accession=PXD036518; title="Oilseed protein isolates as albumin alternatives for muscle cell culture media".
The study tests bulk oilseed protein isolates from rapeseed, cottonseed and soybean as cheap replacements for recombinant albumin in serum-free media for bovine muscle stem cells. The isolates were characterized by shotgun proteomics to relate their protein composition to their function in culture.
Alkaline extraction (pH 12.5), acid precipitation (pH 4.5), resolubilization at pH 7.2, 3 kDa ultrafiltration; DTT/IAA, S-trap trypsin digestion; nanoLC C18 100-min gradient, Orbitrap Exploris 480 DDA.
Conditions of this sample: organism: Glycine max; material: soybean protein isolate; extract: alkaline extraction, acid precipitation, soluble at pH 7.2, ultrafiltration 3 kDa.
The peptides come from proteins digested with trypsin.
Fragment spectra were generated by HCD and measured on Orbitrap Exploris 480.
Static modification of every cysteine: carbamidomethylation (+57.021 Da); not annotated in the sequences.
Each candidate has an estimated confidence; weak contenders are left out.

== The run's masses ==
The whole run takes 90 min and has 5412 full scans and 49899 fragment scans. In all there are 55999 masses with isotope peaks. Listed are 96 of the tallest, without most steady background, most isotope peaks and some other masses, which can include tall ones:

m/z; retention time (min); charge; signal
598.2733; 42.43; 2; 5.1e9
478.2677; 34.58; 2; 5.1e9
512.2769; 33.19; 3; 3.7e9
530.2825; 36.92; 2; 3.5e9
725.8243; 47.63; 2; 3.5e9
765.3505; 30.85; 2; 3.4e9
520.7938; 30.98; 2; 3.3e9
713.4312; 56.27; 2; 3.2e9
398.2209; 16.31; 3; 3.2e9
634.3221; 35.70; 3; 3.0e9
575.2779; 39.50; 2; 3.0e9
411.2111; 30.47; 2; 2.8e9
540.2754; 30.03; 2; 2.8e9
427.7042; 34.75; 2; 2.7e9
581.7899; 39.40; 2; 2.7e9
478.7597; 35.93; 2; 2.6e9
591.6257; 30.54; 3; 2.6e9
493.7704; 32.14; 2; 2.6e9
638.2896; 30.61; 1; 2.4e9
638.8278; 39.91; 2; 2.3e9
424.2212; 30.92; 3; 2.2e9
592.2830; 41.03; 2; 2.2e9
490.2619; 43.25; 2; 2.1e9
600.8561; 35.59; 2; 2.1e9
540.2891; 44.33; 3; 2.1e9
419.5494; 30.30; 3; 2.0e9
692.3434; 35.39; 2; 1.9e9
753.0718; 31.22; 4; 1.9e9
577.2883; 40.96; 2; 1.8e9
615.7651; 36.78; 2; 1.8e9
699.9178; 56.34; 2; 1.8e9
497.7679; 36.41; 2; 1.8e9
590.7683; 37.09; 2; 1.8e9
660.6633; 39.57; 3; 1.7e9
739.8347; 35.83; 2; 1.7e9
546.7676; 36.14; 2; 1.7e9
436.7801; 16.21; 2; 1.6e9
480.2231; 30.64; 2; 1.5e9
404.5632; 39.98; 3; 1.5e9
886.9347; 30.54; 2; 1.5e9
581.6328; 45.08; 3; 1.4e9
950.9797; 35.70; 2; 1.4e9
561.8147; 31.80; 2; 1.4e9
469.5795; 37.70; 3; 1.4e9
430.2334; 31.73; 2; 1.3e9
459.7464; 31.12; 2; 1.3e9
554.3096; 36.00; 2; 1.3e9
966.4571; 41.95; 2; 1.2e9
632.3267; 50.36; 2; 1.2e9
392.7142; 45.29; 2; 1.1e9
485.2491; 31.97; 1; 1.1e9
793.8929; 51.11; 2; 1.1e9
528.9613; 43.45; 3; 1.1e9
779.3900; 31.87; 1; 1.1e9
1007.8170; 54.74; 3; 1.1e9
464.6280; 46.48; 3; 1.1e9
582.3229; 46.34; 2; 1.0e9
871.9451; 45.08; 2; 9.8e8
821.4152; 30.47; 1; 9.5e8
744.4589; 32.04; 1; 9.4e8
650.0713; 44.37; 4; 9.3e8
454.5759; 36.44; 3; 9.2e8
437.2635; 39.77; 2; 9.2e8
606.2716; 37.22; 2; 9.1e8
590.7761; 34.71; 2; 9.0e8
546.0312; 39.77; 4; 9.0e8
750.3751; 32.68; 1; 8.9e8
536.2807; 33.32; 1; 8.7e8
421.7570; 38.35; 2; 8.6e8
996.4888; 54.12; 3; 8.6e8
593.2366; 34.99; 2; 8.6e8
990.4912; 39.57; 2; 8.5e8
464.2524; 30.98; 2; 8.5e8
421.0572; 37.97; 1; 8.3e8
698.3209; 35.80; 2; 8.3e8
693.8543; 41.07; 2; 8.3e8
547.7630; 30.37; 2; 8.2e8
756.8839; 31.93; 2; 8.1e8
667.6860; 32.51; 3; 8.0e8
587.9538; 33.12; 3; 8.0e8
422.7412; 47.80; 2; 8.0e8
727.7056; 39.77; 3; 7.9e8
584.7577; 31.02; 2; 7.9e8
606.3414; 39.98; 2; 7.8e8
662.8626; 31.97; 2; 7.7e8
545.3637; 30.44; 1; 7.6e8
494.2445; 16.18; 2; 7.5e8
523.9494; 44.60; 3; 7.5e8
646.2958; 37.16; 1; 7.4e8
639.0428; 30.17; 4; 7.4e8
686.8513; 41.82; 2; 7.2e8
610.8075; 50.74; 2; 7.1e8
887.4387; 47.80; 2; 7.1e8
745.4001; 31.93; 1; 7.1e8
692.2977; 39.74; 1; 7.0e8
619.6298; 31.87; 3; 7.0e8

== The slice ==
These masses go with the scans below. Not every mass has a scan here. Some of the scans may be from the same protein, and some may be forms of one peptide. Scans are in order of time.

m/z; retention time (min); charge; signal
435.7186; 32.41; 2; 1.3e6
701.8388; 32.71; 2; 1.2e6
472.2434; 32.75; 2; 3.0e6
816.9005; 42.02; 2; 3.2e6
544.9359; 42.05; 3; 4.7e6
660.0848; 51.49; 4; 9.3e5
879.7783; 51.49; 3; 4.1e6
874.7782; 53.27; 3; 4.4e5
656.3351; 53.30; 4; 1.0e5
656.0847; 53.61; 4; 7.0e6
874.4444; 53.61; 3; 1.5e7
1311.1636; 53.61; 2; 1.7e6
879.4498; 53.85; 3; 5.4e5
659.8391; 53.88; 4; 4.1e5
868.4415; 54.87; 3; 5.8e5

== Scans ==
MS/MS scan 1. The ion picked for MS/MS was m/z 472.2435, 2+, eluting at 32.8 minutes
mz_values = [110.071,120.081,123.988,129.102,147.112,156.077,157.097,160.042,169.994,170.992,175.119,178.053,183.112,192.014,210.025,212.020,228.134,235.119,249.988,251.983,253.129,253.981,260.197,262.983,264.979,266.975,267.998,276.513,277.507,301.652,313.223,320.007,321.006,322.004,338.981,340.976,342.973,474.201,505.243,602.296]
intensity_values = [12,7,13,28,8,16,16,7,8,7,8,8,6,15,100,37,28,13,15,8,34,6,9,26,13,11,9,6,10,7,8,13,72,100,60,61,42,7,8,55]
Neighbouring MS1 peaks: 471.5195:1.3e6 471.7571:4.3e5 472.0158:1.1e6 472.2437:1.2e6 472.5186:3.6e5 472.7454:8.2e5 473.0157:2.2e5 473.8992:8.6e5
Peak assignments: {"156.08": "y1 +H", "253.13": "y2 +P", "235.12": "y2-H2O", "110.07": "H immonium", "120.08": "F immonium"}
Suggested sequence: KNAMFVPH (0.30) / none of these (0.70)
From: Glycinin G1 (GY1, P04776) (or a close relative), if the peptide is right

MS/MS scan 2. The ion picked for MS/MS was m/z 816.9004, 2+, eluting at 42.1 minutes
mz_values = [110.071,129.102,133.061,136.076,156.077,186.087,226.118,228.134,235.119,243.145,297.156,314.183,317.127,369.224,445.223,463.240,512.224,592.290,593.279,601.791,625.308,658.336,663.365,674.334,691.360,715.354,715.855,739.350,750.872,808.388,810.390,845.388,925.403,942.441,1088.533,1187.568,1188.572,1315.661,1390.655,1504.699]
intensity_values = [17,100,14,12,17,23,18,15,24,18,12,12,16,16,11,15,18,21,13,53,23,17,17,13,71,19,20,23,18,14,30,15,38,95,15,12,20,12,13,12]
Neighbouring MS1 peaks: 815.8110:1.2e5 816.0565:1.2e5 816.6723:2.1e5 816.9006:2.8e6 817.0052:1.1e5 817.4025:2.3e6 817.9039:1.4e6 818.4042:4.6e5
Peak assignments: {"133.06": "y1 +N", "845.39": "y7", "942.44": "y8 +P", "1188.57": "y10 +FV", "1390.66": "y12 +AM", "1504.70": "y13 +N", "243.15": "b2 +KN", "314.18": "b3 +A", "445.22": "b4 +M", "592.29": "b5 +F", "691.36": "b6 +V", "463.24": "b8++ +PH", "1088.53": "b9 +Y", "601.79": "b10++ +N", "1315.66": "b11 +L", "658.34": "b11++", "715.35": "b12++ +N", "750.87": "b13++ +A", "186.09": "y2-H2O", "226.12": "b2-NH3", "297.16": "b3-NH3", "674.33": "b6-NH3", "593.28": "b10-NH3++", "663.37": "a6", "808.39": "precursor-NH3++", "228.13": "internal-NL", "235.12": "internal-PH", "317.13": "internal-NAM", "512.22": "internal-PHYN", "625.31": "internal-PHYNL", "739.35": "internal-PHYNLN", "110.07": "H immonium", "136.08": "Y immonium", "715.86": "b12++ M+1"}
Suggested sequence: KNAMFVPHYNLNAN (0.99)
From: Glycinin G1 (GY1, P04776) (or a close relative)

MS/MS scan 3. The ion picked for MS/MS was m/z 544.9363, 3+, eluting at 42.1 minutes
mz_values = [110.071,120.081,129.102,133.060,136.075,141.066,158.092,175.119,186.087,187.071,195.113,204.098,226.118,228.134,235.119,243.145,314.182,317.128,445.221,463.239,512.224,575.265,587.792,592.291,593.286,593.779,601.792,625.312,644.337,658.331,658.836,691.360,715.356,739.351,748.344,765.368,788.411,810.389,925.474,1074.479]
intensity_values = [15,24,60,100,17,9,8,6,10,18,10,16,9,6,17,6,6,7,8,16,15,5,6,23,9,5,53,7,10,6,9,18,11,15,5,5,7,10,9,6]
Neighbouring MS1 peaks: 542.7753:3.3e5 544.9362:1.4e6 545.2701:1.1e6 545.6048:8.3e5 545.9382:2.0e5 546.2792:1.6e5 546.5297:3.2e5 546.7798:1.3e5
The same neutral mass as scan 2, at another charge and at about the same time. The peaks in common include that scan's b4, b5, b6, b8++, b10++, b11++, b12++ and y1.
Peak assignments: {"133.06": "y1 +N", "204.10": "y2 +A", "243.15": "b2 +KN", "314.18": "b3 +A", "445.22": "b4 +M", "592.29": "b5 +F", "691.36": "b6 +V", "788.41": "b7 +P", "925.47": "b8 +H", "463.24": "b8++", "601.79": "b10++ +YN", "658.33": "b11++ +L", "715.36": "b12++ +N", "186.09": "y2-H2O", "187.07": "y2-NH3", "226.12": "b2-NH3", "575.27": "b5-NH3", "228.13": "internal-NL", "235.12": "internal-PH", "317.13": "internal-NAM", "512.22": "internal-PHYN", "625.31": "internal-PHYNL", "739.35": "internal-PHYNLN", "110.07": "H immonium", "120.08": "F immonium", "136.08": "Y immonium", "658.84": "b11++ M+1"}
Suggested sequence: KNAMFVPHYNLNAN (0.99)
From: Glycinin G1 (GY1, P04776) (or a close relative)

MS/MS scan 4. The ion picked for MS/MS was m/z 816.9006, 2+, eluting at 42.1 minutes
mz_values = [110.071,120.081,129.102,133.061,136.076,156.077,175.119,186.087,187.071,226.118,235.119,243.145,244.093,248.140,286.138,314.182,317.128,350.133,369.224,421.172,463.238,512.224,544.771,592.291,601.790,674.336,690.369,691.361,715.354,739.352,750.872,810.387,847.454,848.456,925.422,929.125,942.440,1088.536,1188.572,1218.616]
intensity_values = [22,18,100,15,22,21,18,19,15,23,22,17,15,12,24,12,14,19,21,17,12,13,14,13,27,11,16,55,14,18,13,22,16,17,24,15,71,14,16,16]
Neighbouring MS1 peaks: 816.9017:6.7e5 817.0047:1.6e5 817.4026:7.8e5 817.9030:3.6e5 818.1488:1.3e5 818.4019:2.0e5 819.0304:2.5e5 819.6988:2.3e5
The same precursor as scan 2 and at about the same time. Recurring here: that scan's b8++, b9, b10++, b12++, b13++, y1, y8 and y10.
Peak assignments: {"133.06": "y1 +N", "942.44": "y8", "1188.57": "y10 +FV", "243.15": "b2 +KN", "314.18": "b3 +A", "592.29": "b5 +MF", "691.36": "b6 +V", "463.24": "b8++ +PH", "1088.54": "b9 +Y", "544.77": "b9++", "601.79": "b10++ +N", "715.35": "b12++ +LN", "750.87": "b13++ +A", "186.09": "y2-H2O", "187.07": "y2-NH3", "925.42": "y8-NH3", "226.12": "b2-NH3", "674.34": "b6-NH3", "235.12": "internal-PH", "317.13": "internal-NAM", "512.22": "internal-PHYN", "739.35": "internal-PHYNLN", "110.07": "H immonium", "120.08": "F immonium", "136.08": "Y immonium"}
Suggested sequence: KNAMFVPHYNLNAN (0.99)
From: Glycinin G1 (GY1, P04776) (or a close relative)

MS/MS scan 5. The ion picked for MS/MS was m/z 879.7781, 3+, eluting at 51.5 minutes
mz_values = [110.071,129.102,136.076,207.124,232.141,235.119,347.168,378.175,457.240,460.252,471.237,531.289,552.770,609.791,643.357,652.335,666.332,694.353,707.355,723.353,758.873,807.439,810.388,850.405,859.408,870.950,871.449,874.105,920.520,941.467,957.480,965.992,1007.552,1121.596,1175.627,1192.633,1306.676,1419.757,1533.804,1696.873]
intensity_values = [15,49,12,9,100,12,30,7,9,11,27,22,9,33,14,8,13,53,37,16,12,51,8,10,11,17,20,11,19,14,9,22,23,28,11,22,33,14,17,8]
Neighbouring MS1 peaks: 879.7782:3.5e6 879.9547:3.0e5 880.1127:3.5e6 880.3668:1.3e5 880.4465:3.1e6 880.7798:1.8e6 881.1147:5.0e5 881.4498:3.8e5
Peak assignments: {"232.14": "y2 +GR", "347.17": "y3 +N[Deamidated]", "460.25": "y4 +L", "531.29": "y5 +A", "694.35": "y6 +Y", "807.44": "y7 +I", "920.52": "y8 +I", "1007.55": "y9 +S", "1121.60": "y10 +N", "1192.63": "y11 +A", "1306.68": "y12 +N", "1419.76": "y13 +L", "1533.80": "y14 +N", "1696.87": "y15 +Y", "965.99": "y17++ +PH", "707.36": "b6", "941.47": "b8 +PH", "471.24": "b8++", "552.77": "b9++ +Y", "609.79": "b10++ +N", "666.33": "b11++ +L", "723.35": "b12++ +N", "758.87": "b13++ +A", "859.41": "b15++ +NS", "957.48": "y17-NH3++", "643.36": "b6-CH4SO", "850.41": "b15-H2O++", "874.11": "precursor-NH3+++", "207.12": "internal-PH-CO", "235.12": "internal-PH", "110.07": "H immonium", "136.08": "Y immonium"}
Suggested sequence: KNAM[Oxidation]FVPHYNLNANSIIYALN[Deamidated]GR (0.99)
From: Glycinin G1 (GY1, P04776) (or a close relative)

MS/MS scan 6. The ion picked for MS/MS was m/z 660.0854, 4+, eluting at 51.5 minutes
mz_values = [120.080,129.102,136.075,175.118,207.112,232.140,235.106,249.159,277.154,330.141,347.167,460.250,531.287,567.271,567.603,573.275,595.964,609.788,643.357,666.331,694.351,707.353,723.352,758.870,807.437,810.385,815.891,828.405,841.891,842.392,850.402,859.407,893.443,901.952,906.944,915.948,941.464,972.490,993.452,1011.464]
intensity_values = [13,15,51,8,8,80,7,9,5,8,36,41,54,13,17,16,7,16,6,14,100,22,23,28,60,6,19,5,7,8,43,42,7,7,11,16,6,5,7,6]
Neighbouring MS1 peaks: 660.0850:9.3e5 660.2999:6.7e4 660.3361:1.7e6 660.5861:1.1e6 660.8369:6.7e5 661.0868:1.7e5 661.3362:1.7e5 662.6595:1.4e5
The same neutral mass as scan 5, at another charge and at about the same time. Recurring here: that scan's b13++, b15++, y2, y3, y4, y5, y6 and y7.
Peak assignments: {"175.12": "y1 +R", "232.14": "y2 +G", "347.17": "y3 +N[Deamidated]", "460.25": "y4 +L", "531.29": "y5 +A", "694.35": "y6 +Y", "807.44": "y7 +I", "707.35": "b6", "941.46": "b8 +PH", "609.79": "b10++ +YN", "666.33": "b11++ +L", "723.35": "b12++ +N", "758.87": "b13++ +A", "815.89": "b14++ +N", "859.41": "b15++ +S", "573.28": "b15+++", "915.95": "b16++ +I", "972.49": "b17++ +I", "330.14": "y3-NH3", "643.36": "b6-CH4SO", "850.40": "b15-H2O++", "906.94": "b16-H2O++", "207.11": "internal-YA-CO", "235.11": "internal-YA", "249.16": "internal-IY-CO", "277.15": "internal-IY", "120.08": "F immonium", "136.08": "Y immonium"}
Suggested sequence: KNAM[Oxidation]FVPHYNLNANSIIYALN[Deamidated]GR (0.99)
From: Glycinin G1 (GY1, P04776) (or a close relative)

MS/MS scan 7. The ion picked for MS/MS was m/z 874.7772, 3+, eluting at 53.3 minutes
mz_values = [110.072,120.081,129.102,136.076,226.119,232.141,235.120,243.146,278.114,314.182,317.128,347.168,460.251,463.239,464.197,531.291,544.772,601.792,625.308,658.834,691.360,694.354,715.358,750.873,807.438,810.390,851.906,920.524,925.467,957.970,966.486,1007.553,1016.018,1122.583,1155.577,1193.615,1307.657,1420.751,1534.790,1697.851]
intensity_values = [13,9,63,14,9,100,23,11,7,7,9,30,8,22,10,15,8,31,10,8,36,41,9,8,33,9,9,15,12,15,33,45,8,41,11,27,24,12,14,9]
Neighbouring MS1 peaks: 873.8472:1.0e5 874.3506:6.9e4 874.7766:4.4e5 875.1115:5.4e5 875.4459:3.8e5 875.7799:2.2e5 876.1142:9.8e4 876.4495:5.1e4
Relative to scan 5, this peptide measures about 15.00 Da lighter. The peaks in common include that scan's y2, y3, y4, y5, y6, y7, y8 and y9. Shifted by that mass, divided by the ion's charge: that scan's b15++ to 851.91.
Peak assignments: {"232.14": "y2 +GR", "347.17": "y3 +N[Deamidated]", "460.25": "y4 +L", "531.29": "y5 +A", "694.35": "y6 +Y", "807.44": "y7 +I", "920.52": "y8 +I", "1007.55": "y9 +S", "1122.58": "y10 +N[Deamidated]", "1193.62": "y11 +A", "1307.66": "y12 +N", "1420.75": "y13 +L", "1534.79": "y14 +N", "1697.85": "y15 +Y", "966.49": "y17++ +PH", "1016.02": "y18++ +V", "243.15": "b2 +KN", "314.18": "b3 +A", "691.36": "b6 +MFV", "925.47": "b8 +PH", "463.24": "b8++", "544.77": "b9++ +Y", "601.79": "b10++ +N", "715.36": "b12++ +LN", "750.87": "b13++ +A", "851.91": "b15++ +N[Deamidated]S", "957.97": "y17-NH3++", "226.12": "b2-NH3", "235.12": "internal-PH", "278.11": "internal-YN", "317.13": "internal-NAM", "464.20": "internal-NAMF", "625.31": "internal-PHYNL", "110.07": "H immonium", "120.08": "F immonium", "136.08": "Y immonium"}
Suggested sequence: KNAMFVPHYNLNAN[Deamidated]SIIYALN[Deamidated]GR (0.99)
From: Glycinin G1 (GY1, P04776) (or a close relative)

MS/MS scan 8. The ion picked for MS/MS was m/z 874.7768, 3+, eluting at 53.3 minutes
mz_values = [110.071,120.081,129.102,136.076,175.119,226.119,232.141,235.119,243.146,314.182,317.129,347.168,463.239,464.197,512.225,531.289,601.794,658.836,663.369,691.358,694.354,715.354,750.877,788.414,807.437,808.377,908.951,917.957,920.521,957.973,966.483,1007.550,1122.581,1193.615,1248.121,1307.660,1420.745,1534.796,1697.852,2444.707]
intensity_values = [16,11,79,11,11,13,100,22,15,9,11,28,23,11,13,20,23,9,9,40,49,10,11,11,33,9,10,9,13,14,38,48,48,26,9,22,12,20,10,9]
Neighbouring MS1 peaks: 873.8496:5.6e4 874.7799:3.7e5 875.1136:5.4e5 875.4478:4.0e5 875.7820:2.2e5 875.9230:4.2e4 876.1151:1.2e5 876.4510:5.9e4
Same precursor as scan 7 and at about the same time. The peaks in common include scan 7's y9, y10, y11, y12, y13, y14, y15 and y17++.
Peak assignments: {"175.12": "y1 +R", "232.14": "y2 +G", "347.17": "y3 +N[Deamidated]", "531.29": "y5 +AL", "694.35": "y6 +Y", "807.44": "y7 +I", "920.52": "y8 +I", "1007.55": "y9 +S", "1122.58": "y10 +N[Deamidated]", "1193.62": "y11 +A", "1307.66": "y12 +N", "1420.75": "y13 +L", "1534.80": "y14 +N", "1697.85": "y15 +Y", "917.96": "y16++ +H", "966.48": "y17++ +P", "243.15": "b2 +KN", "314.18": "b3 +A", "691.36": "b6 +MFV", "788.41": "b7 +P", "463.24": "b8++ +H", "601.79": "b10++ +YN", "715.35": "b12++ +LN", "750.88": "b13++ +A", "908.95": "y16-H2O++", "957.97": "y17-NH3++", "226.12": "b2-NH3", "663.37": "a6", "235.12": "internal-PH", "317.13": "internal-NAM", "464.20": "internal-NAMF", "512.23": "internal-PHYN", "110.07": "H immonium", "120.08": "F immonium", "136.08": "Y immonium"}
Suggested sequence: KNAMFVPHYNLNAN[Deamidated]SIIYALN[Deamidated]GR (0.99)
From: Glycinin G1 (GY1, P04776) (or a close relative)

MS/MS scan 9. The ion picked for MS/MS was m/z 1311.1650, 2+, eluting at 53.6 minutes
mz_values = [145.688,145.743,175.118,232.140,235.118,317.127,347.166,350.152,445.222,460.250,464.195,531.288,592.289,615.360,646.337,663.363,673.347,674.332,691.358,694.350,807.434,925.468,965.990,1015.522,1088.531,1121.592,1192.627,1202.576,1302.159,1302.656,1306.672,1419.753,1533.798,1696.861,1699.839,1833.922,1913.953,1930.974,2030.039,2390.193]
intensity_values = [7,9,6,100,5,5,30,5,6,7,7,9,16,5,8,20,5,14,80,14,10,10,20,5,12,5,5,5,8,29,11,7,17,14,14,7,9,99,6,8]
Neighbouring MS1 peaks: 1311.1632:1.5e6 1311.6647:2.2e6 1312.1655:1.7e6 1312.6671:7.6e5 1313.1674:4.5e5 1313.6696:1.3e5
Compared with scan 8, this peptide measures about 0.99 Da lighter. Recurring here: that scan's b6, y1, y2, y3, y5, y6 and y7. Moved by the same mass: scan 8's y10 to 1121.59, y11 to 1192.63, y12 to 1306.67, y13 to 1419.75, y14 to 1533.80.
Peak assignments: {"175.12": "y1 +R", "232.14": "y2 +G", "347.17": "y3 +N[Deamidated]", "460.25": "y4 +L", "531.29": "y5 +A", "694.35": "y6 +Y", "807.43": "y7 +I", "1121.59": "y10 +NSI", "1192.63": "y11 +A", "1306.67": "y12 +N", "1419.75": "y13 +L", "1533.80": "y14 +N", "1696.86": "y15 +Y", "1833.92": "y16 +H", "1930.97": "y17 +P", "965.99": "y17++", "2030.04": "y18 +V", "1015.52": "y18++", "445.22": "b4", "592.29": "b5 +F", "691.36": "b6 +V", "925.47": "b8 +PH", "1088.53": "b9 +Y", "1202.58": "b10 +N", "2390.19": "b21", "1913.95": "y17-NH3", "673.35": "b6-H2O", "674.33": "b6-NH3", "663.36": "a6", "1302.16": "precursor-H2O++", "1302.66": "precursor-NH3++", "235.12": "internal-PH", "317.13": "internal-NAM", "350.15": "internal-AMF", "464.20": "internal-NAMF"}
Suggested sequence: KNAMFVPHYNLNANSIIYALN[Deamidated]GR (0.99)
From: Glycinin G1 (GY1, P04776) (or a close relative)

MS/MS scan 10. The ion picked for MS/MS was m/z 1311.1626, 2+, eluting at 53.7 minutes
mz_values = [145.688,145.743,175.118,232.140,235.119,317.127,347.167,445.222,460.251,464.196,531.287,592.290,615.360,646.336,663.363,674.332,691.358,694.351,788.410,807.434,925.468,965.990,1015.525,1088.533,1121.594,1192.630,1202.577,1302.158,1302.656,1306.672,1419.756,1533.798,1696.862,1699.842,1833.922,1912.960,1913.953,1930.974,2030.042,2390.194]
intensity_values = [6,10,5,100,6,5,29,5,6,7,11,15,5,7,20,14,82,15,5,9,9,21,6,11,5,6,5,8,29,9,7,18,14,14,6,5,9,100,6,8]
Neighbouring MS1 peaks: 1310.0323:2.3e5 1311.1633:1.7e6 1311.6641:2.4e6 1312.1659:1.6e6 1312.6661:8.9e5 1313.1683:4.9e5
The same precursor as scan 9 and at about the same time. Recurring here: scan 9's y13, y14, y15, y16, y17, y17++, y18 and y18++.
Peak assignments: {"175.12": "y1 +R", "232.14": "y2 +G", "347.17": "y3 +N[Deamidated]", "460.25": "y4 +L", "531.29": "y5 +A", "694.35": "y6 +Y", "807.43": "y7 +I", "1121.59": "y10 +NSI", "1192.63": "y11 +A", "1306.67": "y12 +N", "1419.76": "y13 +L", "1533.80": "y14 +N", "1696.86": "y15 +Y", "1833.92": "y16 +H", "1930.97": "y17 +P", "965.99": "y17++", "2030.04": "y18 +V", "1015.53": "y18++", "445.22": "b4", "592.29": "b5 +F", "691.36": "b6 +V", "788.41": "b7 +P", "925.47": "b8 +H", "1088.53": "b9 +Y", "1202.58": "b10 +N", "2390.19": "b21", "1912.96": "y17-H2O", "1913.95": "y17-NH3", "674.33": "b6-NH3", "663.36": "a6", "1302.16": "precursor-H2O++", "1302.66": "precursor-NH3++", "235.12": "internal-PH", "317.13": "internal-NAM", "464.20": "internal-NAMF"}
Suggested sequence: KNAMFVPHYNLNANSIIYALN[Deamidated]GR (0.99)
From: Glycinin G1 (GY1, P04776) (or a close relative)

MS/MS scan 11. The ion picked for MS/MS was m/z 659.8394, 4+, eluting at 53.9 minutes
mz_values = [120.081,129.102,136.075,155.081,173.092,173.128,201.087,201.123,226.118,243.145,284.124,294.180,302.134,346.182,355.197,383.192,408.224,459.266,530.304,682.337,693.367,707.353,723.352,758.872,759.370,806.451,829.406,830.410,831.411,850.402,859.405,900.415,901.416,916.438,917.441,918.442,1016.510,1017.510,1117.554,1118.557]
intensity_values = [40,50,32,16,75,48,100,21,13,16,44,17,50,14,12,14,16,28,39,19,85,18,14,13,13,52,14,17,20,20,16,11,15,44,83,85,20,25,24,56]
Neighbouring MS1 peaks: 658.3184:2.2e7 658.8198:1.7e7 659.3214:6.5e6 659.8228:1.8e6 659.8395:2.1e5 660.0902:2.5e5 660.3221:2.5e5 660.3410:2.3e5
Relative to scan 5, the neutral mass is about 0.98 Da lighter. Recurring here: that scan's b6, b12++, b13++ and b15++. Moved by the same mass: scan 5's y3 to 346.18, y4 to 459.27, y5 to 530.30, y6 to 693.37, y7 to 806.45.
Peak assignments: {"346.18": "y3 +NGR", "459.27": "y4 +L", "530.30": "y5 +A", "693.37": "y6 +Y", "806.45": "y7 +I", "243.15": "b2 +KN", "707.35": "b6", "723.35": "b12++", "758.87": "b13++ +A", "859.41": "b15++ +NS", "226.12": "b2-NH3", "850.40": "b15-H2O++", "120.08": "F immonium", "136.08": "Y immonium", "759.37": "b13++ M+1"}
Suggested sequence: KNAM[Oxidation]FVPHYNLNANSIIYALNGR (0.90)
From: Glycinin G1 (GY1, P04776) (or a close relative)

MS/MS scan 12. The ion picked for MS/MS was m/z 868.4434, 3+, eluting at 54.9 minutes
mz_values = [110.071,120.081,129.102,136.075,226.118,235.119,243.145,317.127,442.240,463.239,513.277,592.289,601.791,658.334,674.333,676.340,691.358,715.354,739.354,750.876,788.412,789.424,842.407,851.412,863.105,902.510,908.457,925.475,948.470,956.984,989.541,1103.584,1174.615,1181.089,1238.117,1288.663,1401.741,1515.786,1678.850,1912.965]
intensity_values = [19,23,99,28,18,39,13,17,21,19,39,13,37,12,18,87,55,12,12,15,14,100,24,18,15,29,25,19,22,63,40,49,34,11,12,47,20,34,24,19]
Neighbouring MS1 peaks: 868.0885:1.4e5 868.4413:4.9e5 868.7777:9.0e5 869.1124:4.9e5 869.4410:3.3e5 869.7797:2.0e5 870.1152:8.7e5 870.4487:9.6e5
Compared with scan 10, the neutral mass is about 18.00 Da lighter. The peaks in common include scan 10's b5, b6, b7 and b8. Moved by the same mass: that scan's y4 to 442.24, y5 to 513.28, y6 to 676.34, y7 to 789.42, y10 to 1103.58.
Peak assignments: {"442.24": "y4", "513.28": "y5 +A", "676.34": "y6 +Y", "789.42": "y7 +I", "902.51": "y8 +I", "989.54": "y9 +S", "1103.58": "y10 +N", "1174.62": "y11 +A", "1288.66": "y12 +N", "1401.74": "y13 +L", "1515.79": "y14 +N", "1678.85": "y15 +Y", "908.46": "y16++ +H", "1912.97": "y17 +P", "956.98": "y17++", "1181.09": "y21++", "1238.12": "y22++ +N", "243.15": "b2 +KN", "592.29": "b5 +AMF", "691.36": "b6 +V", "788.41": "b7 +P", "925.48": "b8 +H", "463.24": "b8++", "601.79": "b10++ +YN", "658.33": "b11++ +L", "715.35": "b12++ +N", "750.88": "b13++ +A", "851.41": "b15++ +NS", "948.47": "y17-NH3++", "226.12": "b2-NH3", "674.33": "b6-NH3", "842.41": "b15-H2O++", "235.12": "internal-PH", "317.13": "internal-NAM", "739.35": "internal-PHYNLN", "110.07": "H immonium", "120.08": "F immonium", "136.08": "Y immonium"}
Suggested sequence: KNAMFVPHYNLNANSIIYALN[Ammonia-loss]GR (0.70) / none of these (0.30)
From: Glycinin G1 (GY1, P04776) (or a close relative), if the peptide is right

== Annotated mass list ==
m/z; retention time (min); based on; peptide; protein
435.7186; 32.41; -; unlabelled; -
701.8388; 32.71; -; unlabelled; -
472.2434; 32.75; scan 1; KNAMFVPH (only a guess); GY1 (or a close relative), if the peptide is right
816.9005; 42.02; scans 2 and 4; KNAMFVPHYNLNAN; GY1 (or a close relative)
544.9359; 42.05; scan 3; KNAMFVPHYNLNAN; GY1 (or a close relative)
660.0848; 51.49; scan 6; KNAM[Oxidation]FVPHYNLNANSIIYALN[Deamidated]GR; GY1 (or a close relative)
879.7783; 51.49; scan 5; KNAM[Oxidation]FVPHYNLNANSIIYALN[Deamidated]GR; GY1 (or a close relative)
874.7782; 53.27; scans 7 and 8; KNAMFVPHYNLNAN[Deamidated]SIIYALN[Deamidated]GR; GY1 (or a close relative)
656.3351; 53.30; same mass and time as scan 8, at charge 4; KNAMFVPHYNLNAN[Deamidated]SIIYALN[Deamidated]GR; GY1 (or a close relative)
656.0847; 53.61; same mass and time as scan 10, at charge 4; KNAMFVPHYNLNANSIIYALN[Deamidated]GR; GY1 (or a close relative)
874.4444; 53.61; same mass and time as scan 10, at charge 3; KNAMFVPHYNLNANSIIYALN[Deamidated]GR; GY1 (or a close relative)
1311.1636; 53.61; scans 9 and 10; KNAMFVPHYNLNANSIIYALN[Deamidated]GR; GY1 (or a close relative)
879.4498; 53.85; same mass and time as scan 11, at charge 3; KNAM[Oxidation]FVPHYNLNANSIIYALNGR; GY1 (or a close relative)
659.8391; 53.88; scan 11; KNAM[Oxidation]FVPHYNLNANSIIYALNGR; GY1 (or a close relative)
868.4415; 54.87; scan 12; KNAMFVPHYNLNANSIIYALN[Ammonia-loss]GR (uncertain); GY1 (or a close relative), if the peptide is right

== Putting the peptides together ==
- Scans 2, 3, 4, 5, 6, 7, 8, 9, 10 and 11: 2 peptides of Glycinin G1 (GY1, P04776). These scans cover residues 366-388 of its 495 residues. Each could also come from a close relative. Scans 1 and 12 may belong here too.